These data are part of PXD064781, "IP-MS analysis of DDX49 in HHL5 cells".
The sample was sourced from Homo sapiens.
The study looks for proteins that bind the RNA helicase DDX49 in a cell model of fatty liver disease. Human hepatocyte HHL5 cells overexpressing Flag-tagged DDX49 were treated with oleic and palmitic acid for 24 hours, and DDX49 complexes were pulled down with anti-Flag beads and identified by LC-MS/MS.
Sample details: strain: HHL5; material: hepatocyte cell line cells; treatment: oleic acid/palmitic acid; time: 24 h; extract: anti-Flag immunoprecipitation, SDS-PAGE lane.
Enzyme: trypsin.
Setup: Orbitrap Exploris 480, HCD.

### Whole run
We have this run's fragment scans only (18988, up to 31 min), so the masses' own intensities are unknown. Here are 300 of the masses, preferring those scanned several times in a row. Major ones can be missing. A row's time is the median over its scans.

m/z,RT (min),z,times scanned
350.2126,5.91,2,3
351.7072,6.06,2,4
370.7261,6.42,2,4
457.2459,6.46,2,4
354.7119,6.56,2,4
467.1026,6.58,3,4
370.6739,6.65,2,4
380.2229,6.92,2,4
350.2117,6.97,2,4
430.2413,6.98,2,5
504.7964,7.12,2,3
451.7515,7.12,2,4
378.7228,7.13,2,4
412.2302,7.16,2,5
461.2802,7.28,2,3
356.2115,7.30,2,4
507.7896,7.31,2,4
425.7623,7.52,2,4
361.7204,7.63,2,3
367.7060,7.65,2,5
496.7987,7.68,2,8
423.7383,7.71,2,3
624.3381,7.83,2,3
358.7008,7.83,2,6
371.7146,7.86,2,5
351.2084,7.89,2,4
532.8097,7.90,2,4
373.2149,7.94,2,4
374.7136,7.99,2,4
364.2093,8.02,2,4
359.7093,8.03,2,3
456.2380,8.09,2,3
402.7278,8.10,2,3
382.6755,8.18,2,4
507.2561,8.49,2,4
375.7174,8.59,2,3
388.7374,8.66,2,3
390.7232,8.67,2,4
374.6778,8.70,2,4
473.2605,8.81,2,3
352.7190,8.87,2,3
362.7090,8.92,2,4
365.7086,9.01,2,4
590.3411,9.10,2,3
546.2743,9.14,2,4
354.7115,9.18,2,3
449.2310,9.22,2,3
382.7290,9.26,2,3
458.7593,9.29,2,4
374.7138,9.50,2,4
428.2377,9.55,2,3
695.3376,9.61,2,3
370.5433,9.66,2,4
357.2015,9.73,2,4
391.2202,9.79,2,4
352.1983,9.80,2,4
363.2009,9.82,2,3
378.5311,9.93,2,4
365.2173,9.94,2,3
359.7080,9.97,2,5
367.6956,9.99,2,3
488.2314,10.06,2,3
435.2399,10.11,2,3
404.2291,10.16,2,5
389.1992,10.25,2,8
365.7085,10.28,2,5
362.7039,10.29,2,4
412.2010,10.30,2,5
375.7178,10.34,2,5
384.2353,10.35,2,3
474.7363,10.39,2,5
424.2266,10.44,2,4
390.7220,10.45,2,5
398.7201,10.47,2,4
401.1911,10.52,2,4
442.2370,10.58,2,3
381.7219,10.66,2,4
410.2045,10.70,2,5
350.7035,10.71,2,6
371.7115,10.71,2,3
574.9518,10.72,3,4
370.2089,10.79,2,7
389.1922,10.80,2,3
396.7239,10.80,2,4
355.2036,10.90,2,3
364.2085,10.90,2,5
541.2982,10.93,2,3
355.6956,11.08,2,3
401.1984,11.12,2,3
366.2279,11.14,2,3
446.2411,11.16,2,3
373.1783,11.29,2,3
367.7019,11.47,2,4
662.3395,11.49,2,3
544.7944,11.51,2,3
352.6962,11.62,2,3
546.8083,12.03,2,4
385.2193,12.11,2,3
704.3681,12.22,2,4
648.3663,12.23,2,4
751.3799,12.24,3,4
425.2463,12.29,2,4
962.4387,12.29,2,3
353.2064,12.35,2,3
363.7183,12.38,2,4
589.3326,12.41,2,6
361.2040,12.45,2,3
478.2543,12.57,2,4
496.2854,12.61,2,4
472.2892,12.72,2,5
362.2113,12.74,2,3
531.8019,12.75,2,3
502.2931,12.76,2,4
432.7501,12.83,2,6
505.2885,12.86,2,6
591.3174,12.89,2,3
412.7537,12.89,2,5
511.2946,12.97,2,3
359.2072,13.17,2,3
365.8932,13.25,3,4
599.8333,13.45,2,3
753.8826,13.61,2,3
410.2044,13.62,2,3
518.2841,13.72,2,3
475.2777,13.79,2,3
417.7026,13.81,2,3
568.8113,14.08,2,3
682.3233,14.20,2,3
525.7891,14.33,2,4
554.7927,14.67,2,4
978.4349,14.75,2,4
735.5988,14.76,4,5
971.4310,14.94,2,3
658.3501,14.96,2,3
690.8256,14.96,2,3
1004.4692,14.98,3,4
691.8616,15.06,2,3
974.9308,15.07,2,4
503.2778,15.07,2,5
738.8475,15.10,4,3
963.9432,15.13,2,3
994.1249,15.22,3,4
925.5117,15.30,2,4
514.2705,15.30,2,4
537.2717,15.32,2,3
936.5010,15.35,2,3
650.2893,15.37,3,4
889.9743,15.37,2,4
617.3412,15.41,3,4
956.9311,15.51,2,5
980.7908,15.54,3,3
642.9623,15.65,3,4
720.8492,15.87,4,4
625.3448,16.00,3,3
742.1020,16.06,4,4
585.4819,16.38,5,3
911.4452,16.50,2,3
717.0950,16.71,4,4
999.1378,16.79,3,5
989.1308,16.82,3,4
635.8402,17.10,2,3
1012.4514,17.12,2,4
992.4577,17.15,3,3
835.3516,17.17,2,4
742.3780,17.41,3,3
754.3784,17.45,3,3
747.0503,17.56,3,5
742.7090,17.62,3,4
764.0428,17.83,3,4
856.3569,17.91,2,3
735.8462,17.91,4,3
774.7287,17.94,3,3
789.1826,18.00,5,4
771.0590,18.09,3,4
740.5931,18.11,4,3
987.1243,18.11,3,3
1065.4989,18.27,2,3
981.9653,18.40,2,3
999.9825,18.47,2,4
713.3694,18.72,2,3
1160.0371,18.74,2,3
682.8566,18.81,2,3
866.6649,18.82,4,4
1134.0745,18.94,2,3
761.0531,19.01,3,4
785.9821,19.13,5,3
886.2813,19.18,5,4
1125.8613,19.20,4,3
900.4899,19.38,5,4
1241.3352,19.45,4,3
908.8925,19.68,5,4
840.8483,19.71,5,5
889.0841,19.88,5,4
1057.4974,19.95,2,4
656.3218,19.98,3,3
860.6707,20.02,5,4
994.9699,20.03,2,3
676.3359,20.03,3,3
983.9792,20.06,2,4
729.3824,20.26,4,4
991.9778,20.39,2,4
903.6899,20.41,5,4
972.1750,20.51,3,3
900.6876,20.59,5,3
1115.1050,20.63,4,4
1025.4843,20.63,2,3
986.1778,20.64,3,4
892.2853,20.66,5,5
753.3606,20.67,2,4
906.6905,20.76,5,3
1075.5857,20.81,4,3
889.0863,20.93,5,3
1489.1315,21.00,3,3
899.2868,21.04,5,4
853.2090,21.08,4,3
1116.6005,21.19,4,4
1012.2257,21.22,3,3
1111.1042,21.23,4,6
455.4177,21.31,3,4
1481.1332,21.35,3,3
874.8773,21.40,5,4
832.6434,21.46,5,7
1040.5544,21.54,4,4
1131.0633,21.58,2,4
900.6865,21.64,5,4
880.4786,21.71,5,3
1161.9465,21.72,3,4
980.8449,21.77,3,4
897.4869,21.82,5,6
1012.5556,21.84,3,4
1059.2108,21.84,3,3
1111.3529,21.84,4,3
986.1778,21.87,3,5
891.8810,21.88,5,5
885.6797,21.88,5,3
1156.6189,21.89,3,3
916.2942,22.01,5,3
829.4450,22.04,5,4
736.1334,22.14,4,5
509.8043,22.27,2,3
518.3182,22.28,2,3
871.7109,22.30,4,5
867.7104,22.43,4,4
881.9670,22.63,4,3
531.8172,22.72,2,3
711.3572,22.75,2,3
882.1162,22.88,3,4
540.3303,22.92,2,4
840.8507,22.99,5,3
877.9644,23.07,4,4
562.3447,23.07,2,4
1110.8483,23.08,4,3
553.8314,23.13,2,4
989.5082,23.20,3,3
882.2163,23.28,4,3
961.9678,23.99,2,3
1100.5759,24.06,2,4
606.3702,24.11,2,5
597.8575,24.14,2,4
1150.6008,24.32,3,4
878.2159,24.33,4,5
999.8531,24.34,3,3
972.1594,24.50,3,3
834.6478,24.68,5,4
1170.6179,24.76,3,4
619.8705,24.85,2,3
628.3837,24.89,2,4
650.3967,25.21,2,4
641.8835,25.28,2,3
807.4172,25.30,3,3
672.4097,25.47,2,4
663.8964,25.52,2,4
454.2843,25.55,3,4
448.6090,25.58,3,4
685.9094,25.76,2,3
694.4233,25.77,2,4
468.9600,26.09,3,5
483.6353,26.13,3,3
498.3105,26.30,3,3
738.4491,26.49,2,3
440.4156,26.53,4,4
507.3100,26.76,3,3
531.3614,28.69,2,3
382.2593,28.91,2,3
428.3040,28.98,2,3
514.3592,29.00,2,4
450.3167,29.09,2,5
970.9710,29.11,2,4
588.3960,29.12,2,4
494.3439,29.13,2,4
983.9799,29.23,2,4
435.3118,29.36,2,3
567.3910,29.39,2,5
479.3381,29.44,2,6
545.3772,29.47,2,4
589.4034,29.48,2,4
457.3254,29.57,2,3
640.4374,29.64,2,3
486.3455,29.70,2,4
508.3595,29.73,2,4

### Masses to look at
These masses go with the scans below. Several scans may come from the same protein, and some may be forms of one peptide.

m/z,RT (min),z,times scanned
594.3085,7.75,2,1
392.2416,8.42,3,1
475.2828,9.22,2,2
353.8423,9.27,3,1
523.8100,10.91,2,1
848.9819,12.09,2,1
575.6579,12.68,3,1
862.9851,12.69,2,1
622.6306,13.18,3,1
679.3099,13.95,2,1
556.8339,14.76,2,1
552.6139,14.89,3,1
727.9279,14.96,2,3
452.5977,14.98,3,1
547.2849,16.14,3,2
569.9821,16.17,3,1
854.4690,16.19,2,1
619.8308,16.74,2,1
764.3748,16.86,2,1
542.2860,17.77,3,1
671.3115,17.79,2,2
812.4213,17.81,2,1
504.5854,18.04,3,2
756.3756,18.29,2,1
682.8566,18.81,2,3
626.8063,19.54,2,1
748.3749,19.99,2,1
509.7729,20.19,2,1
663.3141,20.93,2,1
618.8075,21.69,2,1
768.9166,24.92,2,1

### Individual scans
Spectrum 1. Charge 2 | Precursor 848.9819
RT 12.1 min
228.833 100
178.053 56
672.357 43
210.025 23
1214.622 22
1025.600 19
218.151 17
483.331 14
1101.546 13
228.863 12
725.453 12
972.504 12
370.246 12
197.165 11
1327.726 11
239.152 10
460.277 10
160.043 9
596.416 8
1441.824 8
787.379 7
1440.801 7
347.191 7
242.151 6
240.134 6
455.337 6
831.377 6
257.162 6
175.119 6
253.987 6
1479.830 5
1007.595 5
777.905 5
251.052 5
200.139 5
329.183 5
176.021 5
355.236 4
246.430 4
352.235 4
Putative IDs:
  KQLILEGKDPDLEAK | 99%
Marked peaks:
ion	m/z
y(2)-H2O	200.139
y(2)	218.151
b(2)-H2O	239.152
b(2)-NH3	240.134
int. QL	242.151
b(2)	257.162
y(3)-H2O	329.183
y(3)	347.191
b(3)-H2O	352.235
int. QLI	355.236
b(3)	370.246
a(4)	455.337
y(4)	460.277
b(4)	483.331
b(5)	596.416
y(6)	672.357
b(6)	725.453
y(7)	787.379
y(9)	972.504
b(9)-H2O	1007.595
b(9)	1025.600
y(10)	1101.546
y(11)	1214.622
y(12)	1327.726
y(13)	1440.801
b(13)	1479.830

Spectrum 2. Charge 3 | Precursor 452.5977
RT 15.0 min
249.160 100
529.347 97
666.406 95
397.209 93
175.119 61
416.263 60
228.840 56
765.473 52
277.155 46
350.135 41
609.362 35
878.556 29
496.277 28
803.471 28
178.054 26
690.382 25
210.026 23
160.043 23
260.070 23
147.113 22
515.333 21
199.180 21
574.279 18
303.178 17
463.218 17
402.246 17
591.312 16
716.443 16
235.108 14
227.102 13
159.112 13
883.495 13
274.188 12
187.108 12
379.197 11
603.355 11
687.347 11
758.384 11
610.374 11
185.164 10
Putative IDs:
  KDAYLVHLIQR | 99%
Marked peaks:
ion	m/z
y(1)	175.119
b(2)-NH3	227.102
y(2)	303.178
int. DAY	350.135
y(3)	416.263
int. DAYL	463.218
y(4)	529.347
b(5)	591.312
y(5)	666.406
b(6)	690.382
y(6)	765.473
y(7)	878.556

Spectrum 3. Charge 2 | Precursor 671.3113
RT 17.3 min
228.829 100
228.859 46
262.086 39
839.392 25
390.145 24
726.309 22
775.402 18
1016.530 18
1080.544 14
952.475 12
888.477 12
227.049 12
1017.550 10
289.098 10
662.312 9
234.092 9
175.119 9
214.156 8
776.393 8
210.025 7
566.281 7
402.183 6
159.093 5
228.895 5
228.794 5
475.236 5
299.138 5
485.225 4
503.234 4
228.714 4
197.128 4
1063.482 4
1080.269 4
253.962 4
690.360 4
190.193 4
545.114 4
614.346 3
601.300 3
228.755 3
Putative IDs:
  TC(cam)QILC(cam)MM(ox)LR | 55%
  TC(cam)QILC(cam)M(ox)MLR | 45%
Same sequence; the site is what is uncertain.
Marked peaks for the leading candidate:
ion	m/z
y(1)	175.119
a(2)	234.092
b(2)	262.086
b(3)	390.145
int. C(cam)QI	402.183
a(4)	475.236
b(4)-H2O	485.225
b(4)	503.234
y(4)	566.281
precursor-H2O(2+)	662.312
y(5)	726.309
y(6)-CH4SO	775.402
y(6)	839.392
y(7)-CH4SO	888.477
y(7)	952.475
y(8)	1080.544

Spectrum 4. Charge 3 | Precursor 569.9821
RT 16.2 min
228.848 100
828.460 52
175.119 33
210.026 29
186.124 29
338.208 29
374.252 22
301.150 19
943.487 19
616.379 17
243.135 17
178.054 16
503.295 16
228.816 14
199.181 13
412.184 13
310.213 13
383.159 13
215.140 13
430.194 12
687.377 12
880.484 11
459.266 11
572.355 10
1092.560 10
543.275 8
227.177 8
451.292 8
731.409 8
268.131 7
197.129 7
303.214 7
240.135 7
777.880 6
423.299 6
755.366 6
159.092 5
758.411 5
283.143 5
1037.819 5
Putative IDs:
  (pyro)-QLILEGKDPDLEAKR | 99%
Marked peaks:
ion	m/z
y(1)	175.119
a(2)	197.129
int. GKD	301.150
y(2)	303.214
a(3)	310.213
b(3)	338.208
y(3)	374.252
a(4)	423.299
int. EGKD	430.194
b(4)	451.292
y(4)	503.295
y(5)	616.379
y(6)	731.409
b(14)-H2O(2+)	758.411
y(7)	828.460
b(8)	880.484
y(8)	943.487
b(10)	1092.560

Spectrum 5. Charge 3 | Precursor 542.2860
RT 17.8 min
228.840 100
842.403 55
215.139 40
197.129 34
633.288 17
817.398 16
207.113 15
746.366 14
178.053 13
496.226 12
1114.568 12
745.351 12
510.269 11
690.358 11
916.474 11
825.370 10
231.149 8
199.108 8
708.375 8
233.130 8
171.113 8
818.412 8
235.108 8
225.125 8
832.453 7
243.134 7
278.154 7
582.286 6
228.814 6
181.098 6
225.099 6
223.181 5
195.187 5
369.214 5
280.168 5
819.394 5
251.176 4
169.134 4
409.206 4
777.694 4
Putative IDs:
  KFSFPTVALHSMMK isolated at M+1 | 99%
Marked peaks:
ion	m/z
y(2)	278.154
int. PTVA	369.214
y(7)(2+)	409.206
y(4)	496.226
b(4)	510.269
y(5)	633.288
b(6)-H2O	690.358
b(6)	708.375
y(6)	746.366
y(7)	817.398
y(8)	916.474
y(10)	1114.568

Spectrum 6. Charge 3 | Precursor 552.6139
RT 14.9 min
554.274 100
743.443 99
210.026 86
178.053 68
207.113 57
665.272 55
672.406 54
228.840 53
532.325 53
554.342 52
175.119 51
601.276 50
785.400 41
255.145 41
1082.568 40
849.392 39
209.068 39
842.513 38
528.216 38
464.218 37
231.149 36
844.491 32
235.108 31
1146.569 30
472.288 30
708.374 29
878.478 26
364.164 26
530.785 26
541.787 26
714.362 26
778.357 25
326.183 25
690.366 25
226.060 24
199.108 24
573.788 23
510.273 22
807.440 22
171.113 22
Putative IDs:
  KFSFPTVALHSM(ox)M(ox)K | 90%
Marked peaks:
ion	m/z
y(4)-CH4SO	464.218
b(4)	510.273
y(4)	528.216
y(10)-CH4SO(2+)	541.787
y(10)(2+)	573.788
y(5)-CH4SO	601.276
y(5)	665.272
b(6)-H2O	690.366
b(6)	708.374
y(6)-CH4SO	714.362
y(6)	778.357
y(7)-CH4SO	785.400
b(7)	807.440
y(7)	849.392
b(8)	878.478
y(10)-CH4SO	1082.568
y(10)	1146.569

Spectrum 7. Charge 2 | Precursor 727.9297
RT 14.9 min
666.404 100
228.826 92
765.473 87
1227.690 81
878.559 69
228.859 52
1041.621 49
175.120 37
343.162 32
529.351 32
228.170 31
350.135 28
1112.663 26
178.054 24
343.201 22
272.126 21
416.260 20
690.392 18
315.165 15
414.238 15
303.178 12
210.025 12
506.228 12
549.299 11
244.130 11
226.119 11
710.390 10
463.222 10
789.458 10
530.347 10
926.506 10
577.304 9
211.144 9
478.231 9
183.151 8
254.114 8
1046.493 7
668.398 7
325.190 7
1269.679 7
Compared with scan 2, the neutral mass is about 99.07 Da heavier. The peaks in common include scan 2's y(1), y(2), y(3), y(4), y(5), y(6) and y(7). Shifted by that mass: that scan's b(5) to 690.392 (b(6) here), b(6) to 789.458 (b(7) here).
Putative IDs:
  VKDAYLVHLIQR | 99%
Marked peaks:
ion	m/z
y(1)	175.120
b(2)-NH3	211.144
b(2)	228.170
int. KD	244.130
y(2)	303.178
int. KDA	315.165
b(3)-H2O	325.190
b(3)	343.201
int. DAY	350.135
b(4)	414.238
y(3)	416.260
int. DAYL	463.222
int. KDAY	478.231
y(4)	529.351
b(5)	577.304
y(5)	666.404
b(6)	690.392
y(6)	765.473
b(7)	789.458
y(7)	878.559
b(8)	926.506
y(8)	1041.621
y(9)	1112.663
y(10)	1227.690

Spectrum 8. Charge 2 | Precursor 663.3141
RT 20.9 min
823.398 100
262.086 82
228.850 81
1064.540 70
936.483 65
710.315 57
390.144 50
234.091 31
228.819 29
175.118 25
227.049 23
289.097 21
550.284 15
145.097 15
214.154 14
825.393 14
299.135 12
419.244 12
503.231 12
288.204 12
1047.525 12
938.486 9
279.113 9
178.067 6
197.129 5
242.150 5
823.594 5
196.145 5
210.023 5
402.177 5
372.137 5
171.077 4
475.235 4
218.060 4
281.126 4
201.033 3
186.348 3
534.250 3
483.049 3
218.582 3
Putative IDs:
  TC(cam)QILC(cam)MMLR | 99%
Marked peaks:
ion	m/z
y(1)	175.118
int. QI-CO	214.154
a(2)	234.091
int. QI	242.150
b(2)	262.086
y(2)	288.204
int. C(cam)Q	289.097
b(3)-H2O	372.137
b(3)	390.144
y(3)	419.244
a(4)	475.235
b(4)	503.231
y(4)	550.284
y(5)	710.315
y(6)	823.398
y(7)	936.483
y(8)-NH3	1047.525
y(8)	1064.540

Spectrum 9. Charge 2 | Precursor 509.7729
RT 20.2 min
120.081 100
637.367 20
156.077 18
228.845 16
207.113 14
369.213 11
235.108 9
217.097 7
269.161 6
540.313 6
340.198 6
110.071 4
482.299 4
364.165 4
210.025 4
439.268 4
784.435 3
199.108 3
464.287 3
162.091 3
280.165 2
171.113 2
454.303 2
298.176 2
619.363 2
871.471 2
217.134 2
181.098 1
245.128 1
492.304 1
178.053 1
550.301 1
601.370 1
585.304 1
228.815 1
Putative IDs:
  FSFPTVALH | 99%
Marked peaks:
ion	m/z
immonium H	110.071
immonium F	120.081
y(1)	156.077
int. VA	171.113
int. PT-H2O	181.098
int. PT	199.108
a(2)	207.113
b(2)-H2O	217.097
int. FP-CO	217.134
b(2)	235.108
int. FP	245.128
y(2)	269.161
int. PTV-H2O	280.165
int. PTV	298.176
y(3)	340.198
b(3)-H2O	364.165
int. PTVA	369.213
y(4)	439.268
int. PTVAL	482.299
y(5)	540.313
y(6)	637.367
y(7)	784.435
y(8)	871.471

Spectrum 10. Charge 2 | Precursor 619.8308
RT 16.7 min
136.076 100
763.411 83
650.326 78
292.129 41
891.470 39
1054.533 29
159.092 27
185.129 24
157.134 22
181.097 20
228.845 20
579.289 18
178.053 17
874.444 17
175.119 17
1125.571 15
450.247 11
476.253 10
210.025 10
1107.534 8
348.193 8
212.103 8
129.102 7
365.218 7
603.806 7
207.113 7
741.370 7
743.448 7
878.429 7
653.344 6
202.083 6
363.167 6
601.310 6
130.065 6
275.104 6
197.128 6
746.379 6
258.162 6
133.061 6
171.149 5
Putative IDs:
  LAYQIAEQFR | 99%
Marked peaks:
ion	m/z
immonium Y	136.076
a(2)	157.134
y(1)	175.119
b(2)	185.129
int. YQ	292.129
b(3)	348.193
int. AYQ	363.167
y(3)	450.247
b(4)	476.253
y(4)	579.289
y(5)	650.326
y(6)-NH3	746.379
y(6)	763.411
y(7)-NH3	874.444
y(7)	891.470
y(8)	1054.533
y(9)	1125.571

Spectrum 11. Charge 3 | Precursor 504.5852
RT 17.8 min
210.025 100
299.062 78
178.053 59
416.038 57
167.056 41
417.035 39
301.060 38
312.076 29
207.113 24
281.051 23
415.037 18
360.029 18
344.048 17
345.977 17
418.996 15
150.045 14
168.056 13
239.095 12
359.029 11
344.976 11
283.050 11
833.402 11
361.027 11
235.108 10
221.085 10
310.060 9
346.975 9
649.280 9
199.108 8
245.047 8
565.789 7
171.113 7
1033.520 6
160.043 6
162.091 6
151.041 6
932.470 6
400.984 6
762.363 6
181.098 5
Relative to scan 9, the neutral mass is about 493.20 Da heavier. The peaks in common include scan 9's b(2). Moved by the same mass: scan 9's y(1) to 649.280 (y(5) here), y(2) to 762.363 (y(6) here), y(3) to 833.402 (y(7) here), y(4) to 932.470 (y(8) here), y(5) to 1033.520 (y(9) here).
Putative IDs:
  FSFPTVALHSM(ox)MK | 55%
  FSFPTVALHSMM(ox)K | 35%
Same sequence; the site is what is uncertain.
Marked peaks for the leading candidate:
ion	m/z
a(2)	207.113
b(2)	235.108
y(10)(2+)	565.789
y(5)	649.280
y(6)	762.363
y(7)	833.402
y(8)	932.470
y(9)	1033.520

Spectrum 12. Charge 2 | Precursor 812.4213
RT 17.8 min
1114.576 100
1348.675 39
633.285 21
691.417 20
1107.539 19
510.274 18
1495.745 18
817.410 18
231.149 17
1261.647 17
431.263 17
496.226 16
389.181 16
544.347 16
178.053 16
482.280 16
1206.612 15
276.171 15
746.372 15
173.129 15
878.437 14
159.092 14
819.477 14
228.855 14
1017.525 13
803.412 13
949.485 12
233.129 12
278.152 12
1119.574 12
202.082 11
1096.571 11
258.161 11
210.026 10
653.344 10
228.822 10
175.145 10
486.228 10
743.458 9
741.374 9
Against scan 6, this peptide measures about 31.99 Da lighter. The peaks in common include scan 6's b(4). Shifted by that mass: scan 6's y(4) to 496.226, y(5) to 633.285, y(6) to 746.372, y(7) to 817.410, y(10) to 1114.576.
Putative IDs:
  KFSFPTVALHSMMK | 99%
Marked peaks:
ion	m/z
b(2)-H2O	258.161
b(2)	276.171
y(2)	278.152
a(4)	482.280
y(4)	496.226
b(4)	510.274
y(5)	633.285
y(6)	746.372
precursor-H2O(2+)	803.412
y(7)	817.410
y(9)	1017.525
y(10)-H2O	1096.571
y(10)	1114.576
y(11)	1261.647
y(12)	1348.675
y(13)	1495.745

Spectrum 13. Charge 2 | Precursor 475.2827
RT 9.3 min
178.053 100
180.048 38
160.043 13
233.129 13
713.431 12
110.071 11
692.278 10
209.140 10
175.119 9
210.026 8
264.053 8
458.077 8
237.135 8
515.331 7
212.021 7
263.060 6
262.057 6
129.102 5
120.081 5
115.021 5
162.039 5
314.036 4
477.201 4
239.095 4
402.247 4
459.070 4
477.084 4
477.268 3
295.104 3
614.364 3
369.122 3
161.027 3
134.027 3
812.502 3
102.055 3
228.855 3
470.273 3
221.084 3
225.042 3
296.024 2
Putative IDs:
  HVVIATPGR | 70%
Marked peaks:
ion	m/z
immonium H	110.071
y(1)	175.119
a(2)	209.140
b(2)	237.135
y(6)	614.364
y(7)	713.431
y(8)	812.502

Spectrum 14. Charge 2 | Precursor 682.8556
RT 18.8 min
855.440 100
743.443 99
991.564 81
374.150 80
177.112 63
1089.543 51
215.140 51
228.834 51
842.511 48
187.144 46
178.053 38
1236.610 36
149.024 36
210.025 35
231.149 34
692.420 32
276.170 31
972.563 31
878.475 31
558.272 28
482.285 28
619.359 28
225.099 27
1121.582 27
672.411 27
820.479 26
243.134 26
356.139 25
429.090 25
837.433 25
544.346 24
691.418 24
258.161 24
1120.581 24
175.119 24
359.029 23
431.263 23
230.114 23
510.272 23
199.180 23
Against scan 12, this peptide measures about 259.13 Da lighter. The peaks in common include that scan's b(2) and b(4). Shifted by that mass: that scan's y(5) to 374.150 (y(3) here), y(7) to 558.272 (y(5) here), y(10) to 855.440 (y(8) here), y(12) to 1089.543 (y(10) here), y(13) to 1236.610 (y(11) here).
Putative IDs:
  KFSFPTVALHSM | 99%
Marked peaks:
ion	m/z
b(2)-H2O	258.161
b(2)	276.170
y(3)-H2O	356.139
y(3)	374.150
b(4)	510.272
y(5)	558.272
int. PTVALH	619.359
y(8)-H2O	837.433
y(8)	855.440
b(8)	878.475
b(9)	991.564
y(10)	1089.543
y(11)	1236.610

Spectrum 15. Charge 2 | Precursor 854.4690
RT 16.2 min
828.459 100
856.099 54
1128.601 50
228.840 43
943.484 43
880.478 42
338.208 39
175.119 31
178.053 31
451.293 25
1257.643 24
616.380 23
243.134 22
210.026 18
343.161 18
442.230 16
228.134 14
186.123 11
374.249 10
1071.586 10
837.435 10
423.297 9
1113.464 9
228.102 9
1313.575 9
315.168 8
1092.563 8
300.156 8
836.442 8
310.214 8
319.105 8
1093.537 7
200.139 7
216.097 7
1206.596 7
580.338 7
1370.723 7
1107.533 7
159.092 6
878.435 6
The same neutral mass as scan 4, in a different charge state and at about the same time. Shared peaks include scan 4's b(4), b(8), b(10), y(1), y(3), y(5), y(7) and y(8).
Putative IDs:
  (pyro)-QLILEGKDPDLEAKR | 99%
Marked peaks:
ion	m/z
y(1)	175.119
int. GK	186.123
int. AK	200.139
int. LE	243.134
int. LEG	300.156
a(3)	310.214
int. EGK	315.168
b(3)	338.208
y(3)	374.249
a(4)	423.297
b(4)	451.293
b(5)	580.338
y(5)	616.380
y(7)	828.459
b(8)	880.478
y(8)	943.484
y(9)	1071.586
b(10)	1092.563
y(10)	1128.601
y(11)	1257.643
y(12)	1370.723

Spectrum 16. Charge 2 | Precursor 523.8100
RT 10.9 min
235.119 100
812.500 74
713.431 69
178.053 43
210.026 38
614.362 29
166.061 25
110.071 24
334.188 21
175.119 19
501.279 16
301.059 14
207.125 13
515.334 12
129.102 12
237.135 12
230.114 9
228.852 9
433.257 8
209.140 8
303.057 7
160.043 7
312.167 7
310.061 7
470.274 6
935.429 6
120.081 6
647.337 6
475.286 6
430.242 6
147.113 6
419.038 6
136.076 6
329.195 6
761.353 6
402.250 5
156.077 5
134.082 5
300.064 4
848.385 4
Putative IDs:
  PHVVIATPGR | 99%
Marked peaks:
ion	m/z
immonium H	110.071
y(1)	175.119
a(2)	207.125
int. HV-CO	209.140
b(2)	235.119
int. HV	237.135
y(3)-NH3	312.167
y(3)	329.195
b(3)	334.188
y(4)	430.242
b(4)	433.257
y(9)(2+)	475.286
y(5)	501.279
y(6)	614.362
y(7)	713.431
y(8)	812.500

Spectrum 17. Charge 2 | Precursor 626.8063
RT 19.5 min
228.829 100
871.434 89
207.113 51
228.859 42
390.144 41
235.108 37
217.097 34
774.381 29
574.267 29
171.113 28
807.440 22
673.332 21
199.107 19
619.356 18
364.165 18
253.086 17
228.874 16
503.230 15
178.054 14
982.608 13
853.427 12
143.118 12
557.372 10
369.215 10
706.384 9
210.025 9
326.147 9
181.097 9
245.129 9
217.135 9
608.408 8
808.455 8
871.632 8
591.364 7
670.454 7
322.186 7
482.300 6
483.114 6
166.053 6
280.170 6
Compared with scan 9, the neutral mass is about 234.07 Da heavier. Shared peaks include that scan's b(2). Moved by the same mass: scan 9's y(1) to 390.144 (y(3) here), y(2) to 503.230 (y(4) here), y(3) to 574.267 (y(5) here), y(4) to 673.332 (y(6) here), y(5) to 774.381 (y(7) here).
Putative IDs:
  FSFPTVALHSM(ox) | 99%
Marked peaks:
ion	m/z
int. VA-CO	143.118
y(1)	166.053
int. VA	171.113
int. PT-H2O	181.097
int. PT	199.107
a(2)	207.113
b(2)-H2O	217.097
int. FP-CO	217.135
b(2)	235.108
int. FP	245.129
y(2)	253.086
int. ALH	322.186
y(3)-CH4SO	326.147
b(3)-H2O	364.165
int. PTVA	369.215
y(3)	390.144
int. PTVAL	482.300
y(4)	503.230
y(5)	574.267
int. PTVALH	619.356
y(6)	673.332
y(7)	774.381
y(8)-CH4SO	807.440
y(8)-H2O	853.427
y(8)	871.434

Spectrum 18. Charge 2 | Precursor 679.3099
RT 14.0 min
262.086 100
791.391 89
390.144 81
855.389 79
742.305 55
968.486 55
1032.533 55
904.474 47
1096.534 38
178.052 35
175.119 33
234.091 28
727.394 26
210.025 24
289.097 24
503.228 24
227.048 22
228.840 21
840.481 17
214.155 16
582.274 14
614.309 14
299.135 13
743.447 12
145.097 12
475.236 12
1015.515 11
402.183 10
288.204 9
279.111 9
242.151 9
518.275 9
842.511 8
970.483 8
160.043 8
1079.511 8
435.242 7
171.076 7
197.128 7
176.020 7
Relative to scan 8, the neutral mass is about 31.99 Da heavier. Recurring here: scan 8's b(2), b(3), b(4), y(1) and y(2). Moved by the same mass: that scan's y(4) to 582.274, y(5) to 742.305, y(6) to 855.389, y(7) to 968.486, y(8) to 1096.534.
Putative IDs:
  TC(cam)QILC(cam)M(ox)M(ox)LR | 99%
Marked peaks:
ion	m/z
y(1)	175.119
int. QI-CO	214.155
a(2)	234.091
int. QI	242.151
b(2)	262.086
y(2)	288.204
int. C(cam)Q	289.097
b(3)	390.144
int. C(cam)QI	402.183
y(3)	435.242
a(4)	475.236
b(4)	503.228
y(4)-CH4SO	518.275
y(4)	582.274
y(5)	742.305
y(6)-CH4SO	791.391
y(6)	855.389
y(7)-CH4SO	904.474
y(7)	968.486
y(8)-CH4SO	1032.533
y(8)-NH3	1079.511
y(8)	1096.534

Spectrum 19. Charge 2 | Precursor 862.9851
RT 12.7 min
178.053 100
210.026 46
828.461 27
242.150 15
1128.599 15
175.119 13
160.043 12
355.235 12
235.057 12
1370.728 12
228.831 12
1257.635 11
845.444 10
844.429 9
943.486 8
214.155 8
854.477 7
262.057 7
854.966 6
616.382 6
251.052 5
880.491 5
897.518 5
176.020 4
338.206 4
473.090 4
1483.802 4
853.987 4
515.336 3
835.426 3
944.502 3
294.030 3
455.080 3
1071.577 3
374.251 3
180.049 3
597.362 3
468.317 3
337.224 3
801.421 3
Against scan 4, the neutral mass is about 17.03 Da heavier. Recurring here: scan 4's y(1), y(3), y(5), y(7) and y(8). Shifted by that mass: that scan's b(3) to 355.235, b(4) to 468.317, b(8) to 897.518.
Putative IDs:
  QLILEGKDPDLEAKR | 99%
Marked peaks:
ion	m/z
y(1)	175.119
a(2)	214.155
b(2)	242.150
b(3)-H2O	337.224
b(3)-NH3	338.206
b(3)	355.235
y(3)	374.251
b(4)	468.317
b(5)	597.362
y(5)	616.382
y(7)	828.461
precursor-H2O(2+)	853.987
precursor-NH3(2+)	854.477
b(8)-NH3	880.491
b(8)	897.518
y(8)	943.486
y(9)	1071.577
y(10)	1128.599
y(11)	1257.635
y(12)	1370.728
y(13)	1483.802

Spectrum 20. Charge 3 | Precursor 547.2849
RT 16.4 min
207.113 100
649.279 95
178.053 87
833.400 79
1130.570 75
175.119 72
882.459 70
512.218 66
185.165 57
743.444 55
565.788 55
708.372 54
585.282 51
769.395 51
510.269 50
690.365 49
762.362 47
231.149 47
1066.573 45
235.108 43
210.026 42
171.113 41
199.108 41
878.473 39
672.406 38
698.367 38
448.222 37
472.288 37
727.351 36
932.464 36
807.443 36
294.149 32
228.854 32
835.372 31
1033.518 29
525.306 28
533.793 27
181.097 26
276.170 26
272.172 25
Against scan 6, this peptide measures about 15.99 Da lighter. The peaks in common include scan 6's b(4), b(6), b(7) and b(8). Moved by the same mass: that scan's y(4) to 512.218, y(5) to 649.279, y(6) to 762.362, y(7) to 833.400, y(10) to 1130.570.
Putative IDs:
  KFSFPTVALHSMM(ox)K | 90%
  KFSFPTVALHSM(ox)MK | 5%
Same sequence; the site is what is uncertain.
Marked peaks for the leading candidate:
ion	m/z
b(2)	276.170
y(2)	294.149
y(4)-CH4SO	448.222
b(4)	510.269
y(4)	512.218
y(10)(2+)	565.788
y(5)-CH4SO	585.282
y(5)	649.279
b(6)-H2O	690.365
y(6)-CH4SO	698.367
b(6)	708.372
y(6)	762.362
b(7)	807.443
y(7)	833.400
b(8)	878.473
y(8)	932.464
y(9)	1033.518
y(10)-CH4SO	1066.573
y(10)	1130.570

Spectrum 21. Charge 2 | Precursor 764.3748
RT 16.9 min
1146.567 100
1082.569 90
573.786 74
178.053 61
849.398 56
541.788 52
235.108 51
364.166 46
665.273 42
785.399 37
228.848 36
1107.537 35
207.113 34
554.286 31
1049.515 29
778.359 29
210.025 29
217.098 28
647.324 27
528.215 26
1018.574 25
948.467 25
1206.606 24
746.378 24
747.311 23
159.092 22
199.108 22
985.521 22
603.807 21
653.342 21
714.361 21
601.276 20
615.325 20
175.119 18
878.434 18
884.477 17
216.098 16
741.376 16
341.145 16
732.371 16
Against scan 6, the neutral mass is about 128.08 Da lighter. Recurring here: that scan's y(4), y(5), y(6), y(7), y(10) and y(10)(2+).
Putative IDs:
  FSFPTVALHSM(ox)M(ox)K | 99%
Marked peaks:
ion	m/z
int. PT	199.108
a(2)	207.113
b(2)-H2O	217.098
b(2)	235.108
b(3)-H2O	364.166
y(4)	528.215
y(10)-CH4SO(2+)	541.788
y(10)(2+)	573.786
y(5)-CH4SO	601.276
y(11)-CH4SO(2+)	615.325
y(11)(2+)	647.324
y(5)	665.273
y(6)-CH4SO	714.361
b(7)-H2O	732.371
y(6)	778.359
y(7)-CH4SO	785.399
y(7)	849.398
y(8)	948.467
y(9)-CH4SO	985.521
y(9)	1049.515
y(10)-CH4SO	1082.569
y(10)	1146.567

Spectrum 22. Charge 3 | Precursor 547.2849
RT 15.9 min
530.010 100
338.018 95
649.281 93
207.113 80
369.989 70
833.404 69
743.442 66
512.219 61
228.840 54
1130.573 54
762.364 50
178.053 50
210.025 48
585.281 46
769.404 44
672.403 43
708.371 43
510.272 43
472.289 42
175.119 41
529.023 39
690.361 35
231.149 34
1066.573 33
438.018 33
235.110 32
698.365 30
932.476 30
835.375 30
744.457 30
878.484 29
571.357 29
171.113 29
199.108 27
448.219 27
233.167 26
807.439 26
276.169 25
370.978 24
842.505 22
The same precursor as scan 20. Recurring here: that scan's b(7), b(8), y(4), y(5), y(6), y(7), y(8) and y(10).
Putative IDs:
  KFSFPTVALHSMM(ox)K | 50%
  KFSFPTVALHSM(ox)MK | 45%
Same sequence; the site is what is uncertain.
Marked peaks for the leading candidate:
ion	m/z
b(2)	276.169
b(4)	510.272
y(4)	512.219
y(5)-CH4SO	585.281
y(5)	649.281
b(6)-H2O	690.361
y(6)-CH4SO	698.365
b(6)	708.371
y(6)	762.364
y(7)-CH4SO	769.404
b(7)	807.439
y(7)	833.404
b(8)	878.484
y(8)	932.476
y(10)-CH4SO	1066.573
y(10)	1130.573

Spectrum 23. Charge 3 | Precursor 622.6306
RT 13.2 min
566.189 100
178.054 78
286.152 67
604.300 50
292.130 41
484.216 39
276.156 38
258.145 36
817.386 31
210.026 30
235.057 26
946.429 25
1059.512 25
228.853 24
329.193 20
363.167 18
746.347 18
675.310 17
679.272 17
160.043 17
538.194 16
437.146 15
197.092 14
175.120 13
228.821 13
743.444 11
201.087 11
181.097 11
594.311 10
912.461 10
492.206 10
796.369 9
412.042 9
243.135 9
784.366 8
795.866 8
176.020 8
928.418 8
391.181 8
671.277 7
Putative IDs:
  REC(triox)EIKLEAAHFDEK | 90%
Marked peaks:
ion	m/z
int. EA	201.087
int. EI	243.135
y(2)-H2O	258.145
y(2)	276.156
b(2)	286.152
y(3)	391.181
b(3)	437.146
a(4)	538.194
b(4)	566.189
y(10)(2+)	594.311
y(5)	675.310
b(5)	679.272
y(6)	746.347
b(13)(2+)	795.866
b(13)(2+) isotope	796.369
y(7)	817.386
y(8)-H2O	928.418
y(8)	946.429
y(9)	1059.512

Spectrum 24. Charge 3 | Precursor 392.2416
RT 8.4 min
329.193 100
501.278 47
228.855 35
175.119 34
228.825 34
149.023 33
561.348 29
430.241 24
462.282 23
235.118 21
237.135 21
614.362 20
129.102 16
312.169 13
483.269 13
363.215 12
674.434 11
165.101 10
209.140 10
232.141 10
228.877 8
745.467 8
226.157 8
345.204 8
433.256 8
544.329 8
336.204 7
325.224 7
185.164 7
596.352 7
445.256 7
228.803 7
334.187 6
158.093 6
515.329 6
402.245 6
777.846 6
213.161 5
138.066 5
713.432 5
Against scan 16, the neutral mass is about 128.10 Da heavier. Shared peaks include that scan's y(1), y(3), y(4), y(5), y(6) and y(7). Moved by the same mass: scan 16's b(2) to 363.215 (b(3) here), b(3) to 462.282 (b(4) here), b(4) to 561.348 (b(5) here).
Putative IDs:
  KPHVVIATPGR | 99%
Marked peaks:
ion	m/z
y(1)-NH3	158.093
y(3)(2+)	165.101
y(1)	175.119
int. VI-CO	185.164
int. HV-CO	209.140
int. VI	213.161
b(2)	226.157
y(2)	232.141
int. PH	235.118
int. HV	237.135
y(3)-NH3	312.169
y(3)	329.193
int. PHV	334.187
int. HVV	336.204
b(3)-H2O	345.204
b(3)	363.215
y(4)	430.241
int. PHVV	433.256
b(4)-NH3	445.256
b(4)	462.282
y(5)-H2O	483.269
y(5)	501.278
b(5)-NH3	544.329
b(5)	561.348
y(6)-H2O	596.352
y(6)	614.362
b(6)	674.434
y(7)	713.432
b(7)	745.467

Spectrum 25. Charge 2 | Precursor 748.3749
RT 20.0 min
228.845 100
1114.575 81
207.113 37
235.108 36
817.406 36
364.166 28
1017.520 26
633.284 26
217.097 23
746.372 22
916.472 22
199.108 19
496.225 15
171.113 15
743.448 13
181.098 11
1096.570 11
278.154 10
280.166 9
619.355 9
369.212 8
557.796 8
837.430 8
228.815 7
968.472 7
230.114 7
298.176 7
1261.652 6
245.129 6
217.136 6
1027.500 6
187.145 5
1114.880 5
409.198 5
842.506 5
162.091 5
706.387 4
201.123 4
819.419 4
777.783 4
Compared with scan 21, the neutral mass is about 32.00 Da lighter. The peaks in common include scan 21's b(2). Moved by the same mass: that scan's y(4) to 496.225, y(5) to 633.284, y(6) to 746.372, y(7) to 817.406, y(8) to 916.472.
Putative IDs:
  FSFPTVALHSMMK | 99%
Marked peaks:
ion	m/z
int. VA	171.113
int. PT-H2O	181.098
int. PT	199.108
int. TV	201.123
a(2)	207.113
b(2)-H2O	217.097
int. FP-CO	217.136
b(2)	235.108
int. FP	245.129
y(2)	278.154
int. PTV-H2O	280.166
int. PTV	298.176
b(3)-H2O	364.166
int. PTVA	369.212
y(3)	409.198
y(4)	496.225
y(10)(2+)	557.796
int. PTVALH	619.355
y(5)	633.284
y(6)	746.372
y(7)	817.406
y(8)	916.472
y(9)	1017.520
y(10)-H2O	1096.570
y(10)	1114.575
y(11)	1261.652

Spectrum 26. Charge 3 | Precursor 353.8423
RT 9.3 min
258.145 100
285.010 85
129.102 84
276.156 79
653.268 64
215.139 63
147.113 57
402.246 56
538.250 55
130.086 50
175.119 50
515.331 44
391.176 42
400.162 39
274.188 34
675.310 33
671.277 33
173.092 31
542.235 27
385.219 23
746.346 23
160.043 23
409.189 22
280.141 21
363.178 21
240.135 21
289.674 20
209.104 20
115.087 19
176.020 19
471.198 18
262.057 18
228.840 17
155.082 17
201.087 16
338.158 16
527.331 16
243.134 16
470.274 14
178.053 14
Relative to scan 23, this peptide measures about 806.36 Da lighter. Shared peaks include that scan's y(2), y(5) and y(6).
Putative IDs:
  LEAAHFDEK | 99%
Marked peaks:
ion	m/z
y(1)-H2O	129.102
y(1)-NH3	130.086
y(1)	147.113
a(2)	215.139
b(2)	243.134
y(2)-H2O	258.145
y(2)	276.156
int. AAH	280.141
y(5)(2+)	338.158
int. HFD	400.162
int. AHFD	471.198
y(4)	538.250
y(5)	675.310
y(6)	746.346

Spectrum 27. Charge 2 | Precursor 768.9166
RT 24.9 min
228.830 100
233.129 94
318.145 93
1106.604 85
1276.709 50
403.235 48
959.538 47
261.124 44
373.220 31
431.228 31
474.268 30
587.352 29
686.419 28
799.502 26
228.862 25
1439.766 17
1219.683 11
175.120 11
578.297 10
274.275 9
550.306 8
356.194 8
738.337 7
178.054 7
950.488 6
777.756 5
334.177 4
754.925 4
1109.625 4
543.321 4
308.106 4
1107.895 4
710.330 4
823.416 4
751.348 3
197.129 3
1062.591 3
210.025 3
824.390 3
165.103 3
Putative IDs:
  PYGIFC(cam)LVLTPTR | 99%
Marked peaks:
ion	m/z
y(1)	175.120
a(2)	233.129
b(2)	261.124
int. FC(cam)	308.106
b(3)	318.145
int. YGI	334.177
y(3)-NH3	356.194
y(3)	373.220
a(4)	403.235
b(4)	431.228
y(4)	474.268
a(5)	550.306
b(5)	578.297
y(5)	587.352
y(6)	686.419
a(6)	710.330
b(6)	738.337
y(7)	799.502
b(8)	950.488
y(8)	959.538
y(9)	1106.604
y(10)	1219.683
y(11)	1276.709
y(12)	1439.766

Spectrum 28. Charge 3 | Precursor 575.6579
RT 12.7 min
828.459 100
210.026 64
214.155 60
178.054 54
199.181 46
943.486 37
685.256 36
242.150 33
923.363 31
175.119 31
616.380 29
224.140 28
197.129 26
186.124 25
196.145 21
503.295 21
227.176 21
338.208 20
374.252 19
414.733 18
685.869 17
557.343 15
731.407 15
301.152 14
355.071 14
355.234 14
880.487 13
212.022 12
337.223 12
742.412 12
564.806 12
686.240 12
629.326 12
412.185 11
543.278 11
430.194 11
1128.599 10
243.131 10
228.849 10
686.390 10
The same neutral mass as scan 19, in a different charge state and at about the same time. The peaks in common include that scan's b(2), b(3), y(1), y(3), y(5), y(7), y(8) and y(10).
Putative IDs:
  QLILEGKDPDLEAKR | 99%
Marked peaks:
ion	m/z
y(1)	175.119
int. GK	186.124
int. LI-CO	199.181
a(2)	214.155
b(2)-H2O	224.140
int. LI	227.176
b(2)	242.150
int. GKD	301.152
b(3)-H2O	337.223
b(3)-NH3	338.208
b(3)	355.234
y(3)	374.252
y(7)(2+)	414.733
int. EGKD	430.194
y(4)	503.295
y(10)(2+)	564.806
y(5)	616.380
y(11)(2+)	629.326
y(12)(2+)	685.869
y(6)	731.407
y(13)(2+)	742.412
y(7)	828.459
b(8)-NH3	880.487
y(8)	943.486
y(10)	1128.599

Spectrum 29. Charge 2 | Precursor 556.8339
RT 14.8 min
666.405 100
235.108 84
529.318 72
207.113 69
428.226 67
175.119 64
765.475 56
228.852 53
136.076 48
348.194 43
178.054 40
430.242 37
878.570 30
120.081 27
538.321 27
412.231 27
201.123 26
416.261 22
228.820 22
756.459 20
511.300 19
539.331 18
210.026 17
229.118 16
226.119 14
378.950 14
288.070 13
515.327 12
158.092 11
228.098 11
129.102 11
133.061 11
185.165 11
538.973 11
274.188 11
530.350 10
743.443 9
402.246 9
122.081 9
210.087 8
Relative to scan 2, the neutral mass is about 243.12 Da lighter. Recurring here: scan 2's y(1), y(3), y(5) and y(6). Moved by the same mass: that scan's b(5) to 348.194 (b(3) here).
Putative IDs:
  AYLVHLIQR | 98%
Marked peaks:
ion	m/z
immonium Y	136.076
y(1)-NH3	158.092
y(1)	175.119
a(2)	207.113
b(2)	235.108
b(3)	348.194
y(3)	416.261
y(5)	666.405
y(6)	765.475

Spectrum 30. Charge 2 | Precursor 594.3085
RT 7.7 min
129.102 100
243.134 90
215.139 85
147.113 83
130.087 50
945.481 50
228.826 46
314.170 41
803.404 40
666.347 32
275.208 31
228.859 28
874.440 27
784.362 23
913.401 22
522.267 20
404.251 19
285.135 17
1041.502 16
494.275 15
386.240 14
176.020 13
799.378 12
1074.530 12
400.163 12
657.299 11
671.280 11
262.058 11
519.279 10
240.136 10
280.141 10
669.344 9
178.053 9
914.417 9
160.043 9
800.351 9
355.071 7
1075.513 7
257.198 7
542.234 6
Compared with scan 26, the neutral mass is about 128.10 Da heavier. The peaks in common include that scan's b(2) and y(1). Moved by the same mass: scan 26's y(2) to 404.251 (y(3) here), y(4) to 666.347 (y(5) here), y(5) to 803.404 (y(6) here), y(6) to 874.440 (y(7) here).
Putative IDs:
  LEAAHFDEKK | 99%
Marked peaks:
ion	m/z
y(1)-H2O	129.102
y(1)-NH3	130.087
y(1)	147.113
a(2)	215.139
b(2)	243.134
y(2)-H2O	257.198
y(2)	275.208
int. AAH	280.141
int. HF	285.135
b(3)	314.170
y(3)-H2O	386.240
int. HFD	400.163
y(3)	404.251
a(5)	494.275
y(4)	519.279
b(5)	522.267
y(5)	666.347
b(7)	784.362
y(6)	803.404
y(7)	874.440
b(8)	913.401
y(8)	945.481
b(9)	1041.502
y(9)	1074.530

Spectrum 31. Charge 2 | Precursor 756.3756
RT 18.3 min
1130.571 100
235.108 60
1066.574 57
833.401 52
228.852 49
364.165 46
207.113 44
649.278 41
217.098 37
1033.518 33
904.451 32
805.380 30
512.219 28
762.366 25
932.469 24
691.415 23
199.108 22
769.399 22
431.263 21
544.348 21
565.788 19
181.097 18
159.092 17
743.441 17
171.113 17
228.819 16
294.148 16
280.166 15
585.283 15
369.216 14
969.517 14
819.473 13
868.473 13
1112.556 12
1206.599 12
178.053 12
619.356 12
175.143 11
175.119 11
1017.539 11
Compared with scan 21, this peptide measures about 16.00 Da lighter. The peaks in common include scan 21's b(2). Shifted by that mass: scan 21's y(4) to 512.219, y(5) to 649.278, y(6) to 762.366, y(7) to 833.401, y(8) to 932.469.
Putative IDs:
  FSFPTVALHSMM(ox)K | 90%
  FSFPTVALHSM(ox)MK | 5%
Same sequence; the site is what is uncertain.
Marked peaks for the leading candidate:
ion	m/z
int. VA	171.113
int. PT-H2O	181.097
int. PT	199.108
a(2)	207.113
b(2)-H2O	217.098
b(2)	235.108
y(2)	294.148
b(3)-H2O	364.165
int. PTVA	369.216
y(4)	512.219
y(10)(2+)	565.788
y(5)-CH4SO	585.283
int. PTVALH	619.356
y(5)	649.278
y(6)	762.366
y(7)-CH4SO	769.399
y(7)	833.401
y(8)-CH4SO	868.473
y(8)	932.469
y(9)-CH4SO	969.517
y(9)	1033.518
y(10)-CH4SO	1066.574
y(10)-H2O	1112.556
y(10)	1130.571

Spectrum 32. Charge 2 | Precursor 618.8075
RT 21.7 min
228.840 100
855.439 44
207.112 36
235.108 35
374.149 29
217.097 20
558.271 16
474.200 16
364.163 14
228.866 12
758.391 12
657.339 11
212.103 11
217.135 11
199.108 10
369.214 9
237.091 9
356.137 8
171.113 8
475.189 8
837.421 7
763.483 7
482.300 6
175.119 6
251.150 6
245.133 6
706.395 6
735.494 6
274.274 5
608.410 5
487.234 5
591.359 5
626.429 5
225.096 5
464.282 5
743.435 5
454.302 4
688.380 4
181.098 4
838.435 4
Against scan 17, this peptide measures about 16.00 Da lighter. Recurring here: that scan's b(2). Shifted by that mass: scan 17's y(2) to 237.091, y(3) to 374.149, y(4) to 487.234, y(5) to 558.271, y(6) to 657.339.
Putative IDs:
  FSFPTVALHSM | 99%
Marked peaks:
ion	m/z
int. VA	171.113
int. PT-H2O	181.098
int. PT	199.108
a(2)	207.112
b(2)-H2O	217.097
int. HS	225.096
b(2)	235.108
y(2)	237.091
int. LH	251.150
y(3)-H2O	356.137
b(3)-H2O	364.163
int. PTVA	369.214
y(3)	374.149
int. PTVAL	482.300
y(4)	487.234
y(5)	558.271
y(6)	657.339
y(7)	758.391
y(8)	855.439

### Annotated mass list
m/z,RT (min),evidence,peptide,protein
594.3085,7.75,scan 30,LEAAHFDEKK,DDX49
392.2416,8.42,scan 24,KPHVVIATPGR,DDX49
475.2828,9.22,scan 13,HVVIATPGR (uncertain),"DDX49 (or a close relative), if the peptide is right"
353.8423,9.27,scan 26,LEAAHFDEK,DDX49
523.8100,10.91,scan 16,PHVVIATPGR,DDX49
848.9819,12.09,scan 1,KQLILEGKDPDLEAK,DDX49
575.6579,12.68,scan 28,QLILEGKDPDLEAKR,DDX49
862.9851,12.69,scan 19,QLILEGKDPDLEAKR,DDX49
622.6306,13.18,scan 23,REC(triox)EIKLEAAHFDEK,DDX49
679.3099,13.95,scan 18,TC(cam)QILC(cam)M(ox)M(ox)LR,DDX49
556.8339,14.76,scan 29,AYLVHLIQR,DDX49
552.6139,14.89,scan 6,KFSFPTVALHSM(ox)M(ox)K,DDX49
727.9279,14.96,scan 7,VKDAYLVHLIQR,DDX49
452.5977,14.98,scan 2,KDAYLVHLIQR,DDX49
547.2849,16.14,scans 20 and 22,KFSFPTVALHSMM(ox)K (site uncertain),DDX49
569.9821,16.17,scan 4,(pyro)-QLILEGKDPDLEAKR,DDX49
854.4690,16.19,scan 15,(pyro)-QLILEGKDPDLEAKR,DDX49
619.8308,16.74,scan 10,LAYQIAEQFR,DDX49
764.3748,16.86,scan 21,FSFPTVALHSM(ox)M(ox)K,DDX49
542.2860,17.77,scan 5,KFSFPTVALHSMMK isolated at M+1,DDX49
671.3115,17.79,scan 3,TC(cam)QILC(cam)MM(ox)LR (site uncertain),DDX49
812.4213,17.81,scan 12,KFSFPTVALHSMMK,DDX49
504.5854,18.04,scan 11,FSFPTVALHSM(ox)MK (site uncertain),DDX49
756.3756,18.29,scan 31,FSFPTVALHSMM(ox)K (site uncertain),DDX49
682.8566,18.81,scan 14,KFSFPTVALHSM,DDX49
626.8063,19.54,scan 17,FSFPTVALHSM(ox),DDX49
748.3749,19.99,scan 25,FSFPTVALHSMMK,DDX49
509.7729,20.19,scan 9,FSFPTVALH,DDX49
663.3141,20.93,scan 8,TC(cam)QILC(cam)MMLR,DDX49
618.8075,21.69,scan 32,FSFPTVALHSM,DDX49
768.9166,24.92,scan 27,PYGIFC(cam)LVLTPTR,DDX49

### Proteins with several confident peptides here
- Scans 1, 2, 3, 4, 5, 6, 7, 8, 9, 10, 11, 12, 14, 15, 16, 17, 18, 19, 20, 21, 22, 23, 24, 25, 26, 27, 28, 29, 30, 31 and 32: 18 peptides of Probable ATP-dependent RNA helicase DDX49 (DDX49, Q9Y6V7). These scans cover residues 68-80, 82-91, 120-130, 230-241, 260-283, 393-408 and 414-429 of its 483 residues. Scan 13 may belong here too.